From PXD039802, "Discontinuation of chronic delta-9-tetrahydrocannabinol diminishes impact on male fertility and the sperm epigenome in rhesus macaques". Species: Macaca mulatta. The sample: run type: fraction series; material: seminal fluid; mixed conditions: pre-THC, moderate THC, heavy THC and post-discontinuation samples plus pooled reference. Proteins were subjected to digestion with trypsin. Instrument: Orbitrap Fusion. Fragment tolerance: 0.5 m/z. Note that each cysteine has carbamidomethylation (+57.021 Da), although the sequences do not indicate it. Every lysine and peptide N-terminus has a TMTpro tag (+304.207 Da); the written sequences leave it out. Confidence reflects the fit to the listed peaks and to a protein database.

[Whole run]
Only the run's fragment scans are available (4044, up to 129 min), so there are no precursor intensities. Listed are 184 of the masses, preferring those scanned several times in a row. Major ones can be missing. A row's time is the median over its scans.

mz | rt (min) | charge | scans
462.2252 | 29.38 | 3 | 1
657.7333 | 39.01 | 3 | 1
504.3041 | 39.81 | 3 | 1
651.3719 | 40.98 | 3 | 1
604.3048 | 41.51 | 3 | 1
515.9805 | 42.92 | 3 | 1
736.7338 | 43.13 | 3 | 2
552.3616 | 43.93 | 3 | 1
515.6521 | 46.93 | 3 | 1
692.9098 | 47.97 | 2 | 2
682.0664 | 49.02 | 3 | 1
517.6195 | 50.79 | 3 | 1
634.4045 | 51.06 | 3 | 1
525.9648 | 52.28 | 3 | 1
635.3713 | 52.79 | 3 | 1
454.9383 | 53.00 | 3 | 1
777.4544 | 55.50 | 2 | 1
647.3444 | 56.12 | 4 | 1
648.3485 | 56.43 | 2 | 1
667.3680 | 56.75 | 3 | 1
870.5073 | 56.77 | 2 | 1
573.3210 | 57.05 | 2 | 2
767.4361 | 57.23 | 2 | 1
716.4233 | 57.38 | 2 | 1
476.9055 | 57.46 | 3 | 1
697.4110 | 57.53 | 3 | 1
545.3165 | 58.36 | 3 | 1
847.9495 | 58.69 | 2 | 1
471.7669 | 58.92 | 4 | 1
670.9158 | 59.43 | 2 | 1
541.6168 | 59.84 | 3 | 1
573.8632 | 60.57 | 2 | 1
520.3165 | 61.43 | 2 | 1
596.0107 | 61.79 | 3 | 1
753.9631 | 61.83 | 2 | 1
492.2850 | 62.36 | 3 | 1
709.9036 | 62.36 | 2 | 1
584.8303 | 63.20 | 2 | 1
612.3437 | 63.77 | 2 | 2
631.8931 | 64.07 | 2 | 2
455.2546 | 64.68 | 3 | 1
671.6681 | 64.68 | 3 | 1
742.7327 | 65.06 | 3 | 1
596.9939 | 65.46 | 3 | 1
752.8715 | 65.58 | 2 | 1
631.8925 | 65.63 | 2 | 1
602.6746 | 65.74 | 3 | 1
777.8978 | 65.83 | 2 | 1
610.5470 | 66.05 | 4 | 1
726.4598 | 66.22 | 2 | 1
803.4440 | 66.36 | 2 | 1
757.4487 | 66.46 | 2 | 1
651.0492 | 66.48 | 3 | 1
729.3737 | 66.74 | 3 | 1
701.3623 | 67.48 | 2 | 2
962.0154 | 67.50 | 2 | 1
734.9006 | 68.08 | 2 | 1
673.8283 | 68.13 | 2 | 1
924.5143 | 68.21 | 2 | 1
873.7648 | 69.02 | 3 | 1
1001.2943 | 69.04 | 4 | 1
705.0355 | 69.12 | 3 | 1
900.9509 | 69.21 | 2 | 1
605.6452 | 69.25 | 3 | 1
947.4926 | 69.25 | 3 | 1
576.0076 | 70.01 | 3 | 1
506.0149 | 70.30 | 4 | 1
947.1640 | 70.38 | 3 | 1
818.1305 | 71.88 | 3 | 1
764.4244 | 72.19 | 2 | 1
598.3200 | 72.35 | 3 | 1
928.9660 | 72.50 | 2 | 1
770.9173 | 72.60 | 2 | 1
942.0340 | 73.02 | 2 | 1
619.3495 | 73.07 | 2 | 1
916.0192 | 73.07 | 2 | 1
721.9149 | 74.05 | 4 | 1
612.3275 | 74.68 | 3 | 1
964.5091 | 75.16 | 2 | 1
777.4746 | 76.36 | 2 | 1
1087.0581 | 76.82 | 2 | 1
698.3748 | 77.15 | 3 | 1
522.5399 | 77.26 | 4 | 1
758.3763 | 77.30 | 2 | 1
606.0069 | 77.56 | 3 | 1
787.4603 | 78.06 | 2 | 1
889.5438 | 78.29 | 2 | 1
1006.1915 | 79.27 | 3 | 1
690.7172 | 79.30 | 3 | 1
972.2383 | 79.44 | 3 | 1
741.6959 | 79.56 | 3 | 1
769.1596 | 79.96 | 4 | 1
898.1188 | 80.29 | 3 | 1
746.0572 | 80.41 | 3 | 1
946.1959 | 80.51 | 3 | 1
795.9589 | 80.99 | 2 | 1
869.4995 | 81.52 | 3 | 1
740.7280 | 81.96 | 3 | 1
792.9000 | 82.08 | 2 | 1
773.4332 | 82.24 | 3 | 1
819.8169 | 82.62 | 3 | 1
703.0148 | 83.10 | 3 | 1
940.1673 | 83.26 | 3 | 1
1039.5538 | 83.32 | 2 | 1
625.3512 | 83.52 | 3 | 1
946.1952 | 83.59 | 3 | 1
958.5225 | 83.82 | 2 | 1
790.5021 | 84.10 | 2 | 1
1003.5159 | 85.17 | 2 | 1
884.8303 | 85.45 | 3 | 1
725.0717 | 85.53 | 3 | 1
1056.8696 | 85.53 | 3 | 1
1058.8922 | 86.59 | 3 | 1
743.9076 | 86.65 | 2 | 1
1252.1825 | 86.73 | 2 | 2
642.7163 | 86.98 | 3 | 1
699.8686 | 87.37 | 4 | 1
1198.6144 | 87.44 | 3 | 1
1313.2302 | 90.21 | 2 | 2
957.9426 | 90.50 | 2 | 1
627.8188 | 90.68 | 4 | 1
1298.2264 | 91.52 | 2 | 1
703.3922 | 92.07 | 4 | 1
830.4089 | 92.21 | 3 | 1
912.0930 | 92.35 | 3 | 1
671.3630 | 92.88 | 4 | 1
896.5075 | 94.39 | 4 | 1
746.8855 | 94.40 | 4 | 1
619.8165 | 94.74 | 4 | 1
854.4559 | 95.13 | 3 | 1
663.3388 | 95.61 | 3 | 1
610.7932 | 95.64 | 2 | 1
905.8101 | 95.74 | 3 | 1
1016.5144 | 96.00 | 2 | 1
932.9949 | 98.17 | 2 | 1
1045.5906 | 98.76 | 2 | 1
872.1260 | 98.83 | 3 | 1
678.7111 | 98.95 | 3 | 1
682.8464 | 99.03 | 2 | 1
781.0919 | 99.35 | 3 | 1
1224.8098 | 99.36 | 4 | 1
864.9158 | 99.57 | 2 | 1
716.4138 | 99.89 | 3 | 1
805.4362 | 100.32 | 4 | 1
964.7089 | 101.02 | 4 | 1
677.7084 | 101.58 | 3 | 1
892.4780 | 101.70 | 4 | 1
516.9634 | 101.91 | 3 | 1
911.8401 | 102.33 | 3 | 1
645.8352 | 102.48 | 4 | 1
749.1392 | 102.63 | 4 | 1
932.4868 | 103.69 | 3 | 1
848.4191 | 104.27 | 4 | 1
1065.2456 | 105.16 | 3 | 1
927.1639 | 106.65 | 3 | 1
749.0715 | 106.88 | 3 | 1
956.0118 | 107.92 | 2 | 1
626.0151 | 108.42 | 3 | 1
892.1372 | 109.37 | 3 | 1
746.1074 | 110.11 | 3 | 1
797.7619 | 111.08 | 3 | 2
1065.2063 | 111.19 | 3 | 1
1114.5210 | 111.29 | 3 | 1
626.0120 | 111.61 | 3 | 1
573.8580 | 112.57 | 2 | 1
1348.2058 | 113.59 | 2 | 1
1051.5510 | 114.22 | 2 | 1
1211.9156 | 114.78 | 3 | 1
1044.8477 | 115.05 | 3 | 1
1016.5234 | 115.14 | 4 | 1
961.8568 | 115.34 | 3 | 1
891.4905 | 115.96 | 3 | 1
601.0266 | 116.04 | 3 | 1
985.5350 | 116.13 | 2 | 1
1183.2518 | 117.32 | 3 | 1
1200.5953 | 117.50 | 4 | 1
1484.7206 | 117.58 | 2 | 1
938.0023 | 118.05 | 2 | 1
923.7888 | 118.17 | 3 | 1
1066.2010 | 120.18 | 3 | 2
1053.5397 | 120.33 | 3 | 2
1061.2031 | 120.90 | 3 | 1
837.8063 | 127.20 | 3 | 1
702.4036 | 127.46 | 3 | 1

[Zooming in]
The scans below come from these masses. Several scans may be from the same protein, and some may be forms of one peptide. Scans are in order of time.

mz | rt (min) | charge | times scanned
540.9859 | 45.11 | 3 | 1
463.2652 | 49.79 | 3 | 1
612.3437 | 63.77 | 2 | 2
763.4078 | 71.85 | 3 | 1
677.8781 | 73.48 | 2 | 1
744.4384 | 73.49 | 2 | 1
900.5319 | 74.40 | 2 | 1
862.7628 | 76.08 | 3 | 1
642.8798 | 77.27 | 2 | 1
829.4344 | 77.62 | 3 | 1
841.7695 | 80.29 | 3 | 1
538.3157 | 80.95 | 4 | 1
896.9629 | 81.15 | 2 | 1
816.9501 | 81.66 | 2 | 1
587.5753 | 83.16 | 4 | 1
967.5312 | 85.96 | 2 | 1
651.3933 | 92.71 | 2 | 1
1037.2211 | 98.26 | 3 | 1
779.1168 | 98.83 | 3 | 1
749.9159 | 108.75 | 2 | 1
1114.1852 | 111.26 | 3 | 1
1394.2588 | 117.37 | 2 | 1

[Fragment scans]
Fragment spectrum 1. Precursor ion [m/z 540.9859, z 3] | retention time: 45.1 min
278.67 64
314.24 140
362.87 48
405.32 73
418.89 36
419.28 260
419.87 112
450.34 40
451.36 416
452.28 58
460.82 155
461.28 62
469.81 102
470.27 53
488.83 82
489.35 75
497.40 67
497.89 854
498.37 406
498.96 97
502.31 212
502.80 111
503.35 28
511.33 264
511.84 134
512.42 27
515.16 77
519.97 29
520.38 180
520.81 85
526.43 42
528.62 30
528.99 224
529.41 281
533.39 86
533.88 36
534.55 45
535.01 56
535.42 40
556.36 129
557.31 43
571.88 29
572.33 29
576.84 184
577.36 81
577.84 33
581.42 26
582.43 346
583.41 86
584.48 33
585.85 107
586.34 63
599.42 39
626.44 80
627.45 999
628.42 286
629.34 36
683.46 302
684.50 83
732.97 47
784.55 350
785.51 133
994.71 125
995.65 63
Proposed peptide: NHAPITTMK
Confidence: 0.99
Alternatives: n/a
From: Semaphorin-3C (SEMA3C, F7HNG1)
Assignments: 278.67: b2^2, 314.24: b3^2, 362.87: b4^2, 419.28: b1 or b5^2, 451.36: y1, 452.28: y1 isotope, 460.82: b6-H2O^2, 469.81: b6^2, 488.83: y6-H2O^2, 497.89: y6^2, 511.33: b7-H2O^2, 520.38: b7^2, 533.39: y7^2, 556.36: b2, 557.31: b2 isotope, 576.84: b8-H2O^2, 582.43: y2, 583.41: y2 isotope, 585.85: b8^2, 599.42: a3, 627.45: b3, 628.42: b3 isotope, 683.46: y3, 684.50: y3 isotope, 784.55: y4, 785.51: y4 isotope, 994.71: y6, 995.65: y6 isotope

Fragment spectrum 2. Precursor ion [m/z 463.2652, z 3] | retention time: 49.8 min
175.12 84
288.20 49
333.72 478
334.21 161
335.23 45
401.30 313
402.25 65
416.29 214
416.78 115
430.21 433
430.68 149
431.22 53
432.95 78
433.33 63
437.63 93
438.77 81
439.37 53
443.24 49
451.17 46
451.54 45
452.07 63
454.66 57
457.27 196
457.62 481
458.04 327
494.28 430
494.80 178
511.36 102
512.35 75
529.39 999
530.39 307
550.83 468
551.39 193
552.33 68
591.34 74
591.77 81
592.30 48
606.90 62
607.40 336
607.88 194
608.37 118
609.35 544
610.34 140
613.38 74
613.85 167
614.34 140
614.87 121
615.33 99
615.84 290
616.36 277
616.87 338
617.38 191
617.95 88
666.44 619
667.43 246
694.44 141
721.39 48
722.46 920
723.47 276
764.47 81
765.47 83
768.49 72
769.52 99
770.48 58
Proposed peptide: SCGLHQLLR
Confidence: 0.99
Alternatives: n/a
From: Uncharacterized protein (LOC721200, A0A1D5Q2R8)
Assignments: 175.12: y1, 288.20: y2, 333.72: y5^2, 401.30: y3, 402.25: y3 isotope, 430.21: b5^2, 457.62: precursor-H2O^3, 494.28: b6^2, 529.39: y4, 530.39: y4 isotope, 550.83: b7^2, 552.33: b2, 591.34: b3-H2O, 607.40: b8^2, 609.35: b3, 610.34: b3 isotope, 666.44: y5, 667.43: y5 isotope, 722.46: b4, 723.47: b4 isotope

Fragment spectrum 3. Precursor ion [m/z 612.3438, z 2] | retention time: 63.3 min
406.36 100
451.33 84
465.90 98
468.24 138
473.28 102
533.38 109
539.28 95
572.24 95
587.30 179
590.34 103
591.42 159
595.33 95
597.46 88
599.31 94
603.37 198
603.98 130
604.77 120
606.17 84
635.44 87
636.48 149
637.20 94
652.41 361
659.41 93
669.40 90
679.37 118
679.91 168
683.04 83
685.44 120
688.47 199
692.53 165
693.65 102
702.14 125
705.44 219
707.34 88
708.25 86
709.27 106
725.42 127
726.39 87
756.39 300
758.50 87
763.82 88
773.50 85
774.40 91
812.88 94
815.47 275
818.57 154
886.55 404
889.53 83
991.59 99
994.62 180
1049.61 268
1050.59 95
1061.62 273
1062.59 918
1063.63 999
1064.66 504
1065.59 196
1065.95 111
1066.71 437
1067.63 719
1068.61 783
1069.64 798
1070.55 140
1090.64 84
Proposed peptide: YAIYAYR
Confidence: 0.90
Alternatives: n/a
From: Zona pellucida binding protein (ZPBP, A0A5F7Z7R6)
Assignments: 468.24: b1, 539.28: b2, 572.24: y4, 603.37: precursor-H2O^2, 652.41: b3, 685.44: y5, 756.39: y6, 815.47: b4, 886.55: b5, 1049.61: b6, 1050.59: b6 isotope

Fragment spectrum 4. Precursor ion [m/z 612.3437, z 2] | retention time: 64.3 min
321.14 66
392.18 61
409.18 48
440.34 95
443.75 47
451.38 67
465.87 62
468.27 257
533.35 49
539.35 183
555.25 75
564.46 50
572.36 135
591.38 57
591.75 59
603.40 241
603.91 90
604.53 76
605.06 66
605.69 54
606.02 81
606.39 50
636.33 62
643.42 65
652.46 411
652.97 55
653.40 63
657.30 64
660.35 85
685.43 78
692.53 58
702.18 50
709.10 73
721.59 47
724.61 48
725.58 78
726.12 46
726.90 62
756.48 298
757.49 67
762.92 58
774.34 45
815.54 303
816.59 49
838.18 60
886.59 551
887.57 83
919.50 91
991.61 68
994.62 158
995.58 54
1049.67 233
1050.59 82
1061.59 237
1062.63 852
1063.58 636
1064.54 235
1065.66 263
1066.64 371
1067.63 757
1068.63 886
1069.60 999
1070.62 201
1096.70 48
The same precursor as scan 3. The peaks in common include that scan's b2, b3, b4, b5, b6, y4, y5 and y6.
Proposed peptide: YAIYAYR
Confidence: 0.99
Alternatives: n/a
From: Zona pellucida binding protein (ZPBP, A0A5F7Z7R6)
Assignments: 321.14: y2-NH3, 392.18: y3-NH3, 409.18: y3, 440.34: a1, 468.27: b1, 539.35: b2, 555.25: y4-NH3, 572.36: y4, 603.40: precursor-H2O^2, 652.46: b3, 685.43: y5, 756.48: y6, 757.49: y6 isotope, 815.54: b4, 816.59: b4 isotope, 886.59: b5, 887.57: b5 isotope, 1049.67: b6, 1050.59: b6 isotope

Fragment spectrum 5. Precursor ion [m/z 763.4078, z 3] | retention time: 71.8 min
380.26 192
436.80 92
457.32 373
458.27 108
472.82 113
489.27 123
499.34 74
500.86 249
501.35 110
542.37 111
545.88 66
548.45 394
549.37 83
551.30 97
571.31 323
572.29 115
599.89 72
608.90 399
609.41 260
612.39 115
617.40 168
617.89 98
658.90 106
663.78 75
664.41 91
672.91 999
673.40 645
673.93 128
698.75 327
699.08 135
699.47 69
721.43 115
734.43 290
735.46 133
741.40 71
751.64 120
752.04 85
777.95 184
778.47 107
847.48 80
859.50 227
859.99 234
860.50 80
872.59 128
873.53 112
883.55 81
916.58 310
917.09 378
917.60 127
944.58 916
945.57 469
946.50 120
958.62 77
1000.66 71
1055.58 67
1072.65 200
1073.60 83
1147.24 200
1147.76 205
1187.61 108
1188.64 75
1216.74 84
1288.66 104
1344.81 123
Proposed peptide: GHLFLQTDQPIYNPGQR
Confidence: 0.99
Alternatives: n/a
From: Uncharacterized protein (LOC721200, A0A1D5Q2R8)
Assignments: 380.26: b4^2, 436.80: b5^2, 457.32: y4, 458.27: y4 isotope, 472.82: y8^2, 499.34: b2, 500.86: b6^2, 551.30: b7^2, 571.31: y5, 572.29: y5 isotope, 599.89: b8-H2O^2, 608.90: b8^2, 612.39: b3, 663.78: b9-H2O^2, 672.91: b9^2, 721.43: b10^2, 734.43: y6, 735.46: y6 isotope, 741.40: b4-H2O, 777.95: b11^2, 847.48: y7, 859.50: b12^2, 872.59: b5, 916.58: b13^2, 944.58: y8, 945.57: y8 isotope, 1000.66: b6, 1055.58: y9-NH3, 1072.65: y9, 1073.60: y9 isotope, 1187.61: y10, 1188.64: y10 isotope, 1216.74: b8, 1288.66: y11, 1344.81: b9

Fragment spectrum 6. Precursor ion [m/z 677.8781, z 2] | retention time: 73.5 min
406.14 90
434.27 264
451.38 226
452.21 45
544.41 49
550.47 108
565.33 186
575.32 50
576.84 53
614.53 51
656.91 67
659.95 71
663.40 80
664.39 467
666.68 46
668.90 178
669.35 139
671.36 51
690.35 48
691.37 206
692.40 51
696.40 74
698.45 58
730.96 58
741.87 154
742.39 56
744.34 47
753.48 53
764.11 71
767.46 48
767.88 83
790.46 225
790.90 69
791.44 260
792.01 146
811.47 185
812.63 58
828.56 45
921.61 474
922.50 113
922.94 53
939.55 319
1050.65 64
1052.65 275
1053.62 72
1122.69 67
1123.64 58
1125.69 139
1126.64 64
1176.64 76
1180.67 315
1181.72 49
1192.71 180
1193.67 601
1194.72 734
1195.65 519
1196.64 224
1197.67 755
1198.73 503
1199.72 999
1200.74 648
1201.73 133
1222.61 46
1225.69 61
Proposed peptide: EMVFQLQR
Confidence: 0.99
Alternatives: n/a
From: Stanniocalcin-2 (STC2, F6WDI3)
Assignments: 406.14: a1, 434.27: b1, 544.41: y4, 565.33: b2, 664.39: b3, 668.90: precursor-H2O^2, 691.37: y5, 692.40: y5 isotope, 790.46: y6, 811.47: b4, 812.63: b4 isotope, 921.61: y7, 939.55: b5, 1052.65: b6, 1053.62: b6 isotope, 1180.67: b7, 1181.72: b7 isotope

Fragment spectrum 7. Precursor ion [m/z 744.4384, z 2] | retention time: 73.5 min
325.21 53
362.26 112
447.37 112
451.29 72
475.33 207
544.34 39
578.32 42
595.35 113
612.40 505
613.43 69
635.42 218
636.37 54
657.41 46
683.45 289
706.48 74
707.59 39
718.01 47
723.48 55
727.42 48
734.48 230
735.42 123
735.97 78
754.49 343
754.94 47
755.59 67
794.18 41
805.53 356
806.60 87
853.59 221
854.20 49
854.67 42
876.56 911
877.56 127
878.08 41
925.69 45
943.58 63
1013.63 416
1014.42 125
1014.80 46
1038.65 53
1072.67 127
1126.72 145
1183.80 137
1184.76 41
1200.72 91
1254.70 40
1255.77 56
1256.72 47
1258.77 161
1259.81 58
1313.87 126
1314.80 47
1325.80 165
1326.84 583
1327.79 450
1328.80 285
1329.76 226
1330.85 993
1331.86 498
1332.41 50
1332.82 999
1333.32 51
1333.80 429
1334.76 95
Proposed peptide: GLCVAAPVQLR
Confidence: 0.99
Alternatives: n/a
From: Uncharacterized protein (LOC721200, A0A1D5Q2R8)
Assignments: 362.26: b1, 447.37: a2, 475.33: b2, 595.35: y5-NH3, 612.40: y5, 613.43: y5 isotope, 635.42: b3, 636.37: b3 isotope, 683.45: y6, 706.48: a4, 734.48: b4, 754.49: y7, 805.53: b5, 806.60: b5 isotope, 853.59: y8, 876.56: b6, 877.56: b6 isotope, 1013.63: y9, 1072.67: b8, 1126.72: y10, 1183.80: b9-NH3, 1184.76: b9-NH3 isotope, 1200.72: b9, 1313.87: b10, 1314.80: b10 isotope

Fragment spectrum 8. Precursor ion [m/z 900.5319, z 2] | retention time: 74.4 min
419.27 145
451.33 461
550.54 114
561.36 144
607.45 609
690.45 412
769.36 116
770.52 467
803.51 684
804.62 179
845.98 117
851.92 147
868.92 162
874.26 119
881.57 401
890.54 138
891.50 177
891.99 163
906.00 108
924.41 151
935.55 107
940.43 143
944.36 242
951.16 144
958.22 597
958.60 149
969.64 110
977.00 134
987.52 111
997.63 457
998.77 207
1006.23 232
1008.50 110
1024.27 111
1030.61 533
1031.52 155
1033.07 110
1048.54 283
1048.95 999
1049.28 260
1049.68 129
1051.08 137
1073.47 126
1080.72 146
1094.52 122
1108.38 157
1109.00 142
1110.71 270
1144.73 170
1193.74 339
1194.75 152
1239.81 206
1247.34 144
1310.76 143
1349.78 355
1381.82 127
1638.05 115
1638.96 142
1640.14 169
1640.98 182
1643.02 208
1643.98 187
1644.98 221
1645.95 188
Proposed peptide: NAAEIVQYGVK
Confidence: 0.99
Alternatives: n/a
From: Semaphorin-3C (SEMA3C, F7HNG1)
Assignments: 419.27: b1, 451.33: y1, 550.54: y2, 561.36: b3, 607.45: y3, 690.45: b4, 770.52: y4, 803.51: b5, 804.62: b5 isotope, 881.57: y5-NH3, 891.50: precursor-H2O^2, 997.63: y6, 998.77: y6 isotope, 1030.61: b7, 1031.52: b7 isotope, 1110.71: y7, 1193.74: b8, 1194.75: b8 isotope, 1239.81: y8, 1310.76: y9, 1349.78: b10, 1381.82: y10

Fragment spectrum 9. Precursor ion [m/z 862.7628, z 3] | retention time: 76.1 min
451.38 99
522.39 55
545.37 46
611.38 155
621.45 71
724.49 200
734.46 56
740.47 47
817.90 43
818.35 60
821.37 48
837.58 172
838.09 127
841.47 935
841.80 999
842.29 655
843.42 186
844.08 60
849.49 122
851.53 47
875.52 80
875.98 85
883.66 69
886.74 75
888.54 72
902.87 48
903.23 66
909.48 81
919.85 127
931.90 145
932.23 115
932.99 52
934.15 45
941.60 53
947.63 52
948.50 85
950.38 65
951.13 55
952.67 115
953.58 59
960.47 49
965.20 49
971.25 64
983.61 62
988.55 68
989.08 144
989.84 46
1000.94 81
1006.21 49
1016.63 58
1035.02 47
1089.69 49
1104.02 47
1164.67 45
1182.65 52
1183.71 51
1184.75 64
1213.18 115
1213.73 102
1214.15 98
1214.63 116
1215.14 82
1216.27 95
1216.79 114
Proposed peptide: GCVLDVCM(ox)GGGAHDILCK
Confidence: 0.99
Alternatives: n/a
From: VWFD domain-containing protein (F7GIC0)
Assignments: 451.38: y1, 522.39: b2, 545.37: y6^2, 611.38: y2, 621.45: b3, 724.49: y3, 734.46: b4, 817.90: b13^2, 837.58: y4, 849.49: b5, 875.52: b14^2, 931.90: b15^2, 948.50: b6, 952.67: y5, 953.58: y5 isotope, 983.61: y15^2, 988.55: b16^2, 1089.69: y6

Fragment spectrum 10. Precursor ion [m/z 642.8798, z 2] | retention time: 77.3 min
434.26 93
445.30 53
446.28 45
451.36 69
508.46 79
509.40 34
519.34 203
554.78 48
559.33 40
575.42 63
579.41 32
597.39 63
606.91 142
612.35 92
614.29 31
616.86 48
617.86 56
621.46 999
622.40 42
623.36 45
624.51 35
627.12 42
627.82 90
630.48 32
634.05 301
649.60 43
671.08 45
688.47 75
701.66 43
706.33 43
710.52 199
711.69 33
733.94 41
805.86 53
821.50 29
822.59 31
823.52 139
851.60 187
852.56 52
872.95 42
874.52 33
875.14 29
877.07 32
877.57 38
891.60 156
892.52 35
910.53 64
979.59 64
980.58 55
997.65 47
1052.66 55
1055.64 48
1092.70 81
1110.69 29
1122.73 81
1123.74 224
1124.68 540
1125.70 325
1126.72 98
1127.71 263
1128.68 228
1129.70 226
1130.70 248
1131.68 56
Proposed peptide: EYILSSLR
Confidence: 0.99
Alternatives: n/a
From: Sialin (SLC17A5, G7MPQ9)
Assignments: 434.26: b1, 445.30: y4-NH3, 575.42: y5, 579.41: b2-H2O, 597.39: b2, 634.05: precursor-H2O^2, 688.47: y6, 710.52: b3, 711.69: b3 isotope, 823.52: b4, 851.60: y7, 852.56: y7 isotope, 910.53: b5, 979.59: b6-H2O, 997.65: b6, 1092.70: b7-H2O, 1110.69: b7

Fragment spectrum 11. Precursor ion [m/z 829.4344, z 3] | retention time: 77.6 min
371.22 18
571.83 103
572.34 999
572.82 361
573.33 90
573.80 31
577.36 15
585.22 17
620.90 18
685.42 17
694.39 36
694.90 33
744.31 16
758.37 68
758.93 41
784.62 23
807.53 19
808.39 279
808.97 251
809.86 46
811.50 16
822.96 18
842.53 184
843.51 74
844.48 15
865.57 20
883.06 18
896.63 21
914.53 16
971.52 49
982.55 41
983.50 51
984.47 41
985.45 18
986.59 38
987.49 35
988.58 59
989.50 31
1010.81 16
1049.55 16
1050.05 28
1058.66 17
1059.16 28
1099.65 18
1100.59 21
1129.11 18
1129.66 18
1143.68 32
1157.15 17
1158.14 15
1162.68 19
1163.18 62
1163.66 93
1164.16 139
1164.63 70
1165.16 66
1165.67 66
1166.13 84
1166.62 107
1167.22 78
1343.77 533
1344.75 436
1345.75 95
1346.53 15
Proposed peptide: KCMDPFQEPCTLPVR
Confidence: 0.99
Alternatives: n/a
From: Putative protease inhibitor WAP8 (EGK_02358, F7HTE2)
Assignments: 572.34: b4^2, 694.39: b6^2, 758.37: b7^2, 842.53: y7, 843.51: y7 isotope, 971.52: y8, 1099.65: y9, 1143.68: b4, 1343.77: y11, 1344.75: y11 isotope

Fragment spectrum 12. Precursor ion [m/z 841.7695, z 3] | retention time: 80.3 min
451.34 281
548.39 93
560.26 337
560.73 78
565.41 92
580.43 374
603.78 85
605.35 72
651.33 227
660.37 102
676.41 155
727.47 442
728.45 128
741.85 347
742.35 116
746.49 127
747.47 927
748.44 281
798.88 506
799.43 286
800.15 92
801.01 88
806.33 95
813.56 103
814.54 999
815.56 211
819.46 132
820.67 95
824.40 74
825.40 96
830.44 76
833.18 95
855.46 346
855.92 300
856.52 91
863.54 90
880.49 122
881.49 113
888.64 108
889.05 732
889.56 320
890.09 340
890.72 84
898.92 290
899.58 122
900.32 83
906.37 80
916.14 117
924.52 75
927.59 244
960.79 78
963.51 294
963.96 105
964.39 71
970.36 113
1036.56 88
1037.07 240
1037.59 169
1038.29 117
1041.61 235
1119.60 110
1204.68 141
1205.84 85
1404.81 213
Proposed peptide: YHAAPCN(deam)SIYNISFEK
Confidence: 0.95
Alternatives: n/a
From: Zona pellucida binding protein (ZPBP, A0A5F7Z7R6)
Assignments: 451.34: y1, 560.26: b7^2, 580.43: y2, 603.78: b8^2, 605.35: b2, 660.37: b9^2, 676.41: b3, 727.47: y3, 728.45: y3 isotope, 741.85: b10^2, 747.47: b4, 748.44: b4 isotope, 798.88: b11^2, 814.54: y4, 815.56: y4 isotope, 855.46: b12^2, 889.05: y12^2, 898.92: b13^2, 924.52: y13^2, 927.59: y5, 963.51: b14-H2O^2, 1037.07: b15^2, 1041.61: y6, 1119.60: b7, 1204.68: y7, 1205.84: y7 isotope, 1404.81: y9

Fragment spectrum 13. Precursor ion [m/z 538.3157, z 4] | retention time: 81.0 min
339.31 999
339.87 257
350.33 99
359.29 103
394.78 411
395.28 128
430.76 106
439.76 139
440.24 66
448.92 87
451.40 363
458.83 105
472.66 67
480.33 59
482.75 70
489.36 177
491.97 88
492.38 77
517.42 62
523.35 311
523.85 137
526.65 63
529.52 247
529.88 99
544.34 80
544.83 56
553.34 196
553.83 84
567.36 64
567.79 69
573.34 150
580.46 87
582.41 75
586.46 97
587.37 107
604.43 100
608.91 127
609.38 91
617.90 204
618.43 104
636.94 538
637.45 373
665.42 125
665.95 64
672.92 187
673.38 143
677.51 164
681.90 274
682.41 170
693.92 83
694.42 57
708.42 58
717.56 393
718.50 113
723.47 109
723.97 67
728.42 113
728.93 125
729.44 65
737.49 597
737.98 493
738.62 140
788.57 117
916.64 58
Proposed peptide: VLSLAQEQVGGSPEK
Confidence: 0.99
Alternatives: n/a
From: Uncharacterized protein (LOC721200, A0A1D5Q2R8)
Assignments: 339.31: y3^2, 451.40: y1, 489.36: y7^2 or a2, 517.42: b2, 523.35: b7^2, 553.34: y8^2, 580.46: y2, 586.46: b3-H2O, 587.37: b8^2, 604.43: b3, 617.90: y9^2, 636.94: b9^2, 665.42: b10^2, 677.51: y3, 681.90: y10^2, 693.92: b11^2, 717.56: b4 or y11^2, 737.49: b12^2, 788.57: b5, 916.64: b6

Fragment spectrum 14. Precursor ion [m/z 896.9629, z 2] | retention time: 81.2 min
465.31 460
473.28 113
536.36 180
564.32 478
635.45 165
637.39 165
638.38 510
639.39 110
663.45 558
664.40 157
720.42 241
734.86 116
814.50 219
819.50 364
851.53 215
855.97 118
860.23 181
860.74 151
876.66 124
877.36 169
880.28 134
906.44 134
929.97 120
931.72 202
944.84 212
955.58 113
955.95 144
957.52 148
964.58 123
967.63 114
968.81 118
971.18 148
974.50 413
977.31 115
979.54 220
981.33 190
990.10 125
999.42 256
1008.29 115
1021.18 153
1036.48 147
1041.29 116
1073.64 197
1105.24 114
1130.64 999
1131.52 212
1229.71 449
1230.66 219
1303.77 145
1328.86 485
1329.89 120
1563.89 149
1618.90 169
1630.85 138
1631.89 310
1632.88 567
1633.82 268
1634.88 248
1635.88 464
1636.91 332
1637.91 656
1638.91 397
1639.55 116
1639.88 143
Proposed peptide: CVVGVCGPGLWER
Confidence: 0.99
Alternatives: n/a
From: Superoxide dismutase [Cu-Zn] (SOD3, F7H9D9)
Assignments: 465.31: b1, 473.28: y3-NH3, 536.36: a2, 564.32: b2, 635.45: a3, 663.45: b3, 664.40: b3 isotope, 720.42: b4, 814.50: y7, 819.50: b5, 957.52: y8-NH3, 974.50: y8, 979.54: b6, 1036.48: b7, 1073.64: y9, 1130.64: y10, 1131.52: y10 isotope, 1229.71: y11, 1230.66: y11 isotope, 1303.77: b10, 1328.86: y12, 1329.89: y12 isotope, 1618.90: b12

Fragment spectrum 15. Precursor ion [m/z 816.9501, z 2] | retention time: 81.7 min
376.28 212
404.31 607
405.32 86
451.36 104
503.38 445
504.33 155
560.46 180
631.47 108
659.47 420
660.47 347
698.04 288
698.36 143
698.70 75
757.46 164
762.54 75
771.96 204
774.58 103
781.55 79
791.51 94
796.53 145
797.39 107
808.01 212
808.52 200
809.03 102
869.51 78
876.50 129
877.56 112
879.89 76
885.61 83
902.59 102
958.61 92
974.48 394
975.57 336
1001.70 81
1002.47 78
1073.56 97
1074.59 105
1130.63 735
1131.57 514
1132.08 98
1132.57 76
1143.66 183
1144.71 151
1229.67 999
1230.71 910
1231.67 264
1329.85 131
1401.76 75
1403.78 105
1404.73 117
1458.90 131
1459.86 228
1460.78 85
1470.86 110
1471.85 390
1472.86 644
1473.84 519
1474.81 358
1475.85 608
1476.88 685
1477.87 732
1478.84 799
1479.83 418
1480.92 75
Against scan 14, the neutral mass is about 160.03 Da lighter. The peaks in common include that scan's y8, y9, y10 and y11. Shifted by that mass: that scan's b2 to 404.31 (b1 here), b3 to 503.38 (b2 here), b4 to 560.46 (b3 here), b5 to 659.47 (b4 here), b7 to 876.50 (b6 here).
Proposed peptide: VVGVCGPGLWER
Confidence: 0.99
Alternatives: n/a
From: Superoxide dismutase [Cu-Zn] (SOD3, F7H9D9)
Assignments: 376.28: a1, 404.31: b1, 405.32: b1 isotope, 503.38: b2, 504.33: b2 isotope, 560.46: b3, 631.47: a4, 659.47: b4, 757.46: y6, 791.51: a5, 796.53: y7-H2O, 808.01: precursor-H2O^2, 876.50: b6, 974.48: y8, 1073.56: y9, 1130.63: y10, 1131.57: y10 isotope, 1143.66: b9, 1144.71: b9 isotope, 1229.67: y11, 1230.71: y11 isotope, 1329.85: b10, 1458.90: b11

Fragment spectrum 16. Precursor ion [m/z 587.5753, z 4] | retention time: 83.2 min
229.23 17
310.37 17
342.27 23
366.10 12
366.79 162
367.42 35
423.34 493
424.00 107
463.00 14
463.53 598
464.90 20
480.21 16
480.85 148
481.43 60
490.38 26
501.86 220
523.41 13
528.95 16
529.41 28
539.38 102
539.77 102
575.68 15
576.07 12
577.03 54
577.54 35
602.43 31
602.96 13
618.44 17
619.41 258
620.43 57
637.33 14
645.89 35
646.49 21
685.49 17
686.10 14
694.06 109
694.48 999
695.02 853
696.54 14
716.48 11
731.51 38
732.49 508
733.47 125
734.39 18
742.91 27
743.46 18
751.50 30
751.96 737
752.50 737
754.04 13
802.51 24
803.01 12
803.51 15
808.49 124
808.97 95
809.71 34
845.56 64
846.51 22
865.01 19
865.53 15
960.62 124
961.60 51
Proposed peptide: NAELIDPSFQWHGPK
Confidence: 0.99
Alternatives: n/a
From: Zona pellucida binding protein (ZPBP, A0A5F7Z7R6)
Assignments: 366.79: b4^2, 423.34: b5^2, 463.53: y9^3, 464.90: y5^2, 480.85: b6^2, 490.38: b2, 501.86: y10^3, 539.77: y11^3, 619.41: b3, 620.43: b3 isotope, 645.89: y8^2, 694.48: y9^2, 732.49: b4, 733.47: b4 isotope, 742.91: y10-H2O^2, 751.96: y10^2, 808.49: y11^2, 845.56: b5, 846.51: b5 isotope, 960.62: b6, 961.60: b6 isotope

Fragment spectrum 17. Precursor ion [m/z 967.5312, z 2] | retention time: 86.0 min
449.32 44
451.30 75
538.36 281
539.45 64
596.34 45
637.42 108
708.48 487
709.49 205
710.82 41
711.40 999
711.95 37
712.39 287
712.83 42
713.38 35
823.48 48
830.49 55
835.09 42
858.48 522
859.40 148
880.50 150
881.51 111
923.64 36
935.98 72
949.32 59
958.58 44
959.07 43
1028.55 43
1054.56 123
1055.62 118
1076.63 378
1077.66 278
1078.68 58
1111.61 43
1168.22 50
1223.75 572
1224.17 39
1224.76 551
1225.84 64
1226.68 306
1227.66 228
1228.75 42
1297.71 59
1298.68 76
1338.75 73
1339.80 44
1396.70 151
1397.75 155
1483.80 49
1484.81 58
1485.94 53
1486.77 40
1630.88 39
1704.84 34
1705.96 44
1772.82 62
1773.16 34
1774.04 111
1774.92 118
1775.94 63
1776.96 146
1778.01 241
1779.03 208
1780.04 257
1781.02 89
Proposed peptide: GSFDFPVGDAVSK
Confidence: 0.99
Alternatives: n/a
From: Uncharacterized protein (LOC721200, A0A1D5Q2R8)
Assignments: 449.32: b2, 451.30: y1, 538.36: y2, 539.45: y2 isotope, 596.34: b3, 637.42: y3, 708.48: y4, 709.49: y4 isotope, 711.40: b4, 823.48: y5, 830.49: a5, 858.48: b5, 859.40: b5 isotope, 880.50: y6, 958.58: precursor-H2O^2, 1054.56: b7, 1076.63: y8, 1077.66: y8 isotope, 1111.61: b8, 1223.75: y9, 1226.68: b9, 1227.66: b9 isotope, 1297.71: b10, 1338.75: y10, 1339.80: y10 isotope, 1396.70: b11, 1397.75: b11 isotope, 1483.80: b12

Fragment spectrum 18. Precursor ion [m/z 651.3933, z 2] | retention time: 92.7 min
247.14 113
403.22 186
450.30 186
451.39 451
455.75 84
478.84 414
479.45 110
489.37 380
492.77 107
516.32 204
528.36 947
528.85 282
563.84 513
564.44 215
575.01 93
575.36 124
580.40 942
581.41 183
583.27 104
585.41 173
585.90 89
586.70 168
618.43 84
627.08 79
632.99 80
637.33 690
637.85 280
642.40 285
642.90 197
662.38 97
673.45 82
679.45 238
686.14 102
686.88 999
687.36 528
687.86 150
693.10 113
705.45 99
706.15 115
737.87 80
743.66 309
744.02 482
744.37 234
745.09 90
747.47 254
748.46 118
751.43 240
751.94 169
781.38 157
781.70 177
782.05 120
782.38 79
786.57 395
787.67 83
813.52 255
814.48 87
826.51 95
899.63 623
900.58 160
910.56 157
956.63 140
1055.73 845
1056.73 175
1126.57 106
Proposed peptide: no confident match

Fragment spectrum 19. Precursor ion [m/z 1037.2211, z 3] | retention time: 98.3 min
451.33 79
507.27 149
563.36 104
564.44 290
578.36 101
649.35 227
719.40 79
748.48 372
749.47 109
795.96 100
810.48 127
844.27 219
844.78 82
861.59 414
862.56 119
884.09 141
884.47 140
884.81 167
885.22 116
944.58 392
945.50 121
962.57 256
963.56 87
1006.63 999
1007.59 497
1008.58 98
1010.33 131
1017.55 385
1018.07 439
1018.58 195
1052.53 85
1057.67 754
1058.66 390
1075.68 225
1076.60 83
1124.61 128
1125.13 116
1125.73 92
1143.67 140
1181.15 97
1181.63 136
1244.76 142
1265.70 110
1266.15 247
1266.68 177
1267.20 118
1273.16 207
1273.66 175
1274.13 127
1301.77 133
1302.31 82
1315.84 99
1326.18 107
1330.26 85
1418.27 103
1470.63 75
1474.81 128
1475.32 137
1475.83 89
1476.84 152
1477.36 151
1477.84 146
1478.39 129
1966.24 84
Proposed peptide: SDAAVLTIPACDFQATHPVMDLK picked at isotope +1
Confidence: 0.99
Alternatives: n/a
From: Interleukin-6 receptor subunit beta (IL6ST, F7FXB6)
Assignments: 451.33: y1, 507.27: b2, 564.44: y2, 578.36: b3, 649.35: b4, 748.48: b5, 749.47: b5 isotope, 795.96: y11^2, 810.48: y4, 861.59: b6, 862.56: b6 isotope, 944.58: b7-H2O, 945.50: b7-H2O isotope, 962.57: b7, 963.56: b7 isotope, 1006.63: y6, 1007.59: y6 isotope, 1017.55: y15^2, 1052.53: b17^2, 1057.67: b8-H2O, 1058.66: b8-H2O isotope, 1075.68: b8, 1076.60: b8 isotope, 1124.61: y17^2, 1143.67: y7, 1181.15: y18^2, 1244.76: y8, 1266.15: y20^2, 1273.16: b21^2, 1301.77: y21^2, 1315.84: y9

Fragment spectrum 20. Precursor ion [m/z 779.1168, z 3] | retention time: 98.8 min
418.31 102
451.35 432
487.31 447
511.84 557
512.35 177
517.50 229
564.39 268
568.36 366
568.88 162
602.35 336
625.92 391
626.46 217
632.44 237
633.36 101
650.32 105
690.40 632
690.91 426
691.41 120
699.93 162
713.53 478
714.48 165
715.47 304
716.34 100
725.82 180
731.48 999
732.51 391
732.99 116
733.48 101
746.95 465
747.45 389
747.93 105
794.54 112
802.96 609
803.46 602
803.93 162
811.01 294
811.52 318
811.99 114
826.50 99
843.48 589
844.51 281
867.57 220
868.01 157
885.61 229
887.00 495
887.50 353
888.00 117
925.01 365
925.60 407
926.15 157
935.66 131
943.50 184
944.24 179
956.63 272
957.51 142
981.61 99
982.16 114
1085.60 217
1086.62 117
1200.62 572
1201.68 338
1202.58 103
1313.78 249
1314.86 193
Proposed peptide: ILTVPGHLDEIQLDIQAR
Confidence: 0.99
Alternatives: n/a
From: a variant or close relative of Uncharacterized protein (LOC721200, A0A1D5Q2R8)
Assignments: 418.31: b1, 487.31: y4, 511.84: b7^2, 568.36: b8^2, 602.35: y5, 625.92: b9^2, 632.44: b3, 633.36: b3 isotope, 690.40: b10^2, 713.53: b4-H2O, 714.48: b4-H2O isotope, 715.47: y6, 716.34: y6 isotope, 725.82: y12^2, 731.48: b4, 732.51: b4 isotope, 746.95: b11^2, 802.96: y14^2, 811.01: b12^2, 826.50: y7-NH3, 843.48: y7, 844.51: y7 isotope, 868.01: b13^2, 885.61: b6, 925.01: b14^2, 956.63: y8, 957.51: y8 isotope, 981.61: b15^2, 1085.60: y9, 1086.62: y9 isotope, 1200.62: y10, 1201.68: y10 isotope, 1313.78: y11, 1314.86: y11 isotope

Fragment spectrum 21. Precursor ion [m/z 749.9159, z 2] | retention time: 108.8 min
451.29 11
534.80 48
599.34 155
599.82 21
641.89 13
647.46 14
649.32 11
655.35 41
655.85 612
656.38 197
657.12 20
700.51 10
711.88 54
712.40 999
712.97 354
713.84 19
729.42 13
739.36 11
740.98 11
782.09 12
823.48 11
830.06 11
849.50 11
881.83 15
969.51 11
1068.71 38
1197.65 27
Proposed peptide: FFNQQVEILG
Confidence: 0.99
Alternatives: n/a
From: Zona pellucida binding protein (ZPBP, A0A5F7Z7R6)
Assignments: 599.34: b2, 1068.71: b6, 1197.65: b7

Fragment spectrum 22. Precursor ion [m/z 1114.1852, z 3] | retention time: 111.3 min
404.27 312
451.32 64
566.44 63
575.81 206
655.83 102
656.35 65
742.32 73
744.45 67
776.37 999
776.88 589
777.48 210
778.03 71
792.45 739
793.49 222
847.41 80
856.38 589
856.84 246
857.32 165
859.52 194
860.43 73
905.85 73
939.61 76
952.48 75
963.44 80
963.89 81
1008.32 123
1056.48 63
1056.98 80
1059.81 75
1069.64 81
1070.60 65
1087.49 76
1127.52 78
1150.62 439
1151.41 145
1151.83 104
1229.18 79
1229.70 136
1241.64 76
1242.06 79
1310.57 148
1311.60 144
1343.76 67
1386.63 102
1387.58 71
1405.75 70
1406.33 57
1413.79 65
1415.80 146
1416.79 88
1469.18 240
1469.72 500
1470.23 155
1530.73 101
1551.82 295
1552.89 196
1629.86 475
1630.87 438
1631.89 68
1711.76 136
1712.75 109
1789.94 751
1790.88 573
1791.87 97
Proposed peptide: VPGWDPLCWDVCPGSCPTCPEDK
Confidence: 0.99
Alternatives: n/a
From: VWFD domain-containing protein (F7GIC0)
Assignments: 404.27: b1, 451.32: y1, 566.44: y2, 575.81: y7^2, 655.83: y8^2, 744.45: b4, 776.37: y11^2, 792.45: y4, 793.49: y4 isotope, 847.41: y12-H2O^2, 856.38: y12^2, 859.52: b5, 860.43: b5 isotope, 905.85: y13^2, 952.48: y5, 963.89: y14^2 or b14-H2O^2, 1056.48: y15^2, 1069.64: b7, 1070.60: b7 isotope, 1127.52: y16-H2O^2, 1150.62: y7, 1229.70: b8, 1241.64: y18^2, 1310.57: y8, 1311.60: y8 isotope, 1415.80: b9, 1416.79: b9 isotope, 1469.18: y22^2, 1530.73: b10, 1551.82: y11, 1552.89: y11 isotope, 1629.86: b11, 1630.87: b11 isotope, 1711.76: y12, 1712.75: y12 isotope, 1789.94: b12, 1790.88: b12 isotope

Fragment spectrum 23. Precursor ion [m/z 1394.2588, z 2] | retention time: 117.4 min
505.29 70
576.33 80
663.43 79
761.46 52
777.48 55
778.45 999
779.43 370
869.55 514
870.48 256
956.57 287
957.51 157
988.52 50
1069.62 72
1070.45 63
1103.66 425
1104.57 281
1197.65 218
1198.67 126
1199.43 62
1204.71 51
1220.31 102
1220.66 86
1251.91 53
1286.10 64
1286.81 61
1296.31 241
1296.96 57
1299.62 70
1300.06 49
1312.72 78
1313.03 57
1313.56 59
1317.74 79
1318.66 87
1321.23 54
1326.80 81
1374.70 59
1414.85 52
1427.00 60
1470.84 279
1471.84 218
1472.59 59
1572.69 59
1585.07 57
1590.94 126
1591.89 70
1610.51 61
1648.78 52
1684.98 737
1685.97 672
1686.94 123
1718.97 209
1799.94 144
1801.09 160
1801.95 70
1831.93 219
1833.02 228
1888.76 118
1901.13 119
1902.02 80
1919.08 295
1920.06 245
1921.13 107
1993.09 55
Proposed peptide: VTASDPLDTLGSEGALSPGGVASLLR
Confidence: 0.99
Alternatives: n/a
From: a variant or close relative of Uncharacterized protein (LOC721200, A0A1D5Q2R8)
Assignments: 505.29: b2, 576.33: b3, 663.43: b4, 761.46: b5-NH3, 778.45: b5, 779.43: b5 isotope, 869.55: y9, 870.48: y9 isotope, 956.57: y10, 957.51: y10 isotope, 988.52: b7, 1069.62: y11, 1103.66: b8, 1104.57: b8 isotope, 1197.65: y13, 1198.67: y13 isotope, 1204.71: b9, 1299.62: b10-H2O, 1317.74: b10, 1326.80: y14, 1374.70: b11, 1470.84: y16, 1471.84: y16 isotope, 1590.94: b13, 1591.89: b13 isotope, 1684.98: y18, 1685.97: y18 isotope, 1718.97: b15, 1799.94: y19, 1801.09: y19 isotope, 1831.93: b16, 1833.02: b16 isotope, 1901.13: b17-H2O, 1902.02: b17-H2O isotope, 1919.08: b17, 1920.06: b17 isotope, 1993.09: y21-NH3

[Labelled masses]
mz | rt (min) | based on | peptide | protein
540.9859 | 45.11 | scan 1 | NHAPITTMK | SEMA3C
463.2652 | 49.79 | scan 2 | SCGLHQLLR | Uncharacterized protein (A0A1D5Q2R8)
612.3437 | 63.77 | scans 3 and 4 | YAIYAYR | ZPBP
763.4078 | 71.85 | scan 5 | GHLFLQTDQPIYNPGQR | Uncharacterized protein (A0A1D5Q2R8)
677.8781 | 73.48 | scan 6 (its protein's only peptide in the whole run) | EMVFQLQR | STC2 (rests on one peptide)
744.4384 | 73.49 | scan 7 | GLCVAAPVQLR | Uncharacterized protein (A0A1D5Q2R8)
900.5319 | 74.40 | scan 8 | NAAEIVQYGVK | SEMA3C
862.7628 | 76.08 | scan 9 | GCVLDVCM(ox)GGGAHDILCK | VWFD domain-containing protein (F7GIC0)
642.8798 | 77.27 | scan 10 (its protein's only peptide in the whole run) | EYILSSLR | SLC17A5 (rests on one peptide)
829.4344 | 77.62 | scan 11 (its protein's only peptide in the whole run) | KCMDPFQEPCTLPVR | Putative protease inhibitor WAP8 (F7HTE2) (rests on one peptide)
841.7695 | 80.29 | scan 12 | YHAAPCN(deam)SIYNISFEK | ZPBP
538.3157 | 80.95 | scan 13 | VLSLAQEQVGGSPEK | Uncharacterized protein (A0A1D5Q2R8)
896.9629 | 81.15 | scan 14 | CVVGVCGPGLWER | SOD3
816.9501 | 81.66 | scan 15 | VVGVCGPGLWER | SOD3
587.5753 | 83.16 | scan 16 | NAELIDPSFQWHGPK | ZPBP
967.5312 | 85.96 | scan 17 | GSFDFPVGDAVSK | Uncharacterized protein (A0A1D5Q2R8)
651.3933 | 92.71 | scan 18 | unknown | -
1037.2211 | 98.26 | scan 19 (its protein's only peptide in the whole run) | SDAAVLTIPACDFQATHPVMDLK picked at isotope +1 | IL6ST (rests on one peptide)
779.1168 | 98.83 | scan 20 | ILTVPGHLDEIQLDIQAR | a variant or close relative of Uncharacterized protein (A0A1D5Q2R8)
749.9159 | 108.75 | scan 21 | FFNQQVEILG | ZPBP
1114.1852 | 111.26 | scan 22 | VPGWDPLCWDVCPGSCPTCPEDK | VWFD domain-containing protein (F7GIC0)
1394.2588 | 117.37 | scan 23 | VTASDPLDTLGSEGALSPGGVASLLR | a variant or close relative of Uncharacterized protein (A0A1D5Q2R8)

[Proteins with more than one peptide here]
- Scans 1 and 8: 2 peptides of Semaphorin-3C (SEMA3C, F7HNG1). These scans cover residues 482-490 and 574-584 of its 751 residues.
- Scans 2, 5, 7, 13, 17, 20 and 23: 7 peptides of Uncharacterized protein (LOC721200, A0A1D5Q2R8) or of its close relatives.
- Scans 3, 4, 12, 16 and 21: 4 peptides of Zona pellucida binding protein (ZPBP, A0A5F7Z7R6). These scans cover residues 92-106, 159-165, 177-192 and 288-297 of its 370 residues.
- Scans 9 and 22: 2 peptides of VWFD domain-containing protein (F7GIC0). These scans cover residues 715-737 and 773-790 of its 1667 residues.
- Scans 14 and 15: 2 peptides of Superoxide dismutase [Cu-Zn] (SOD3, F7H9D9). These scans cover residues 208-220 of its 240 residues.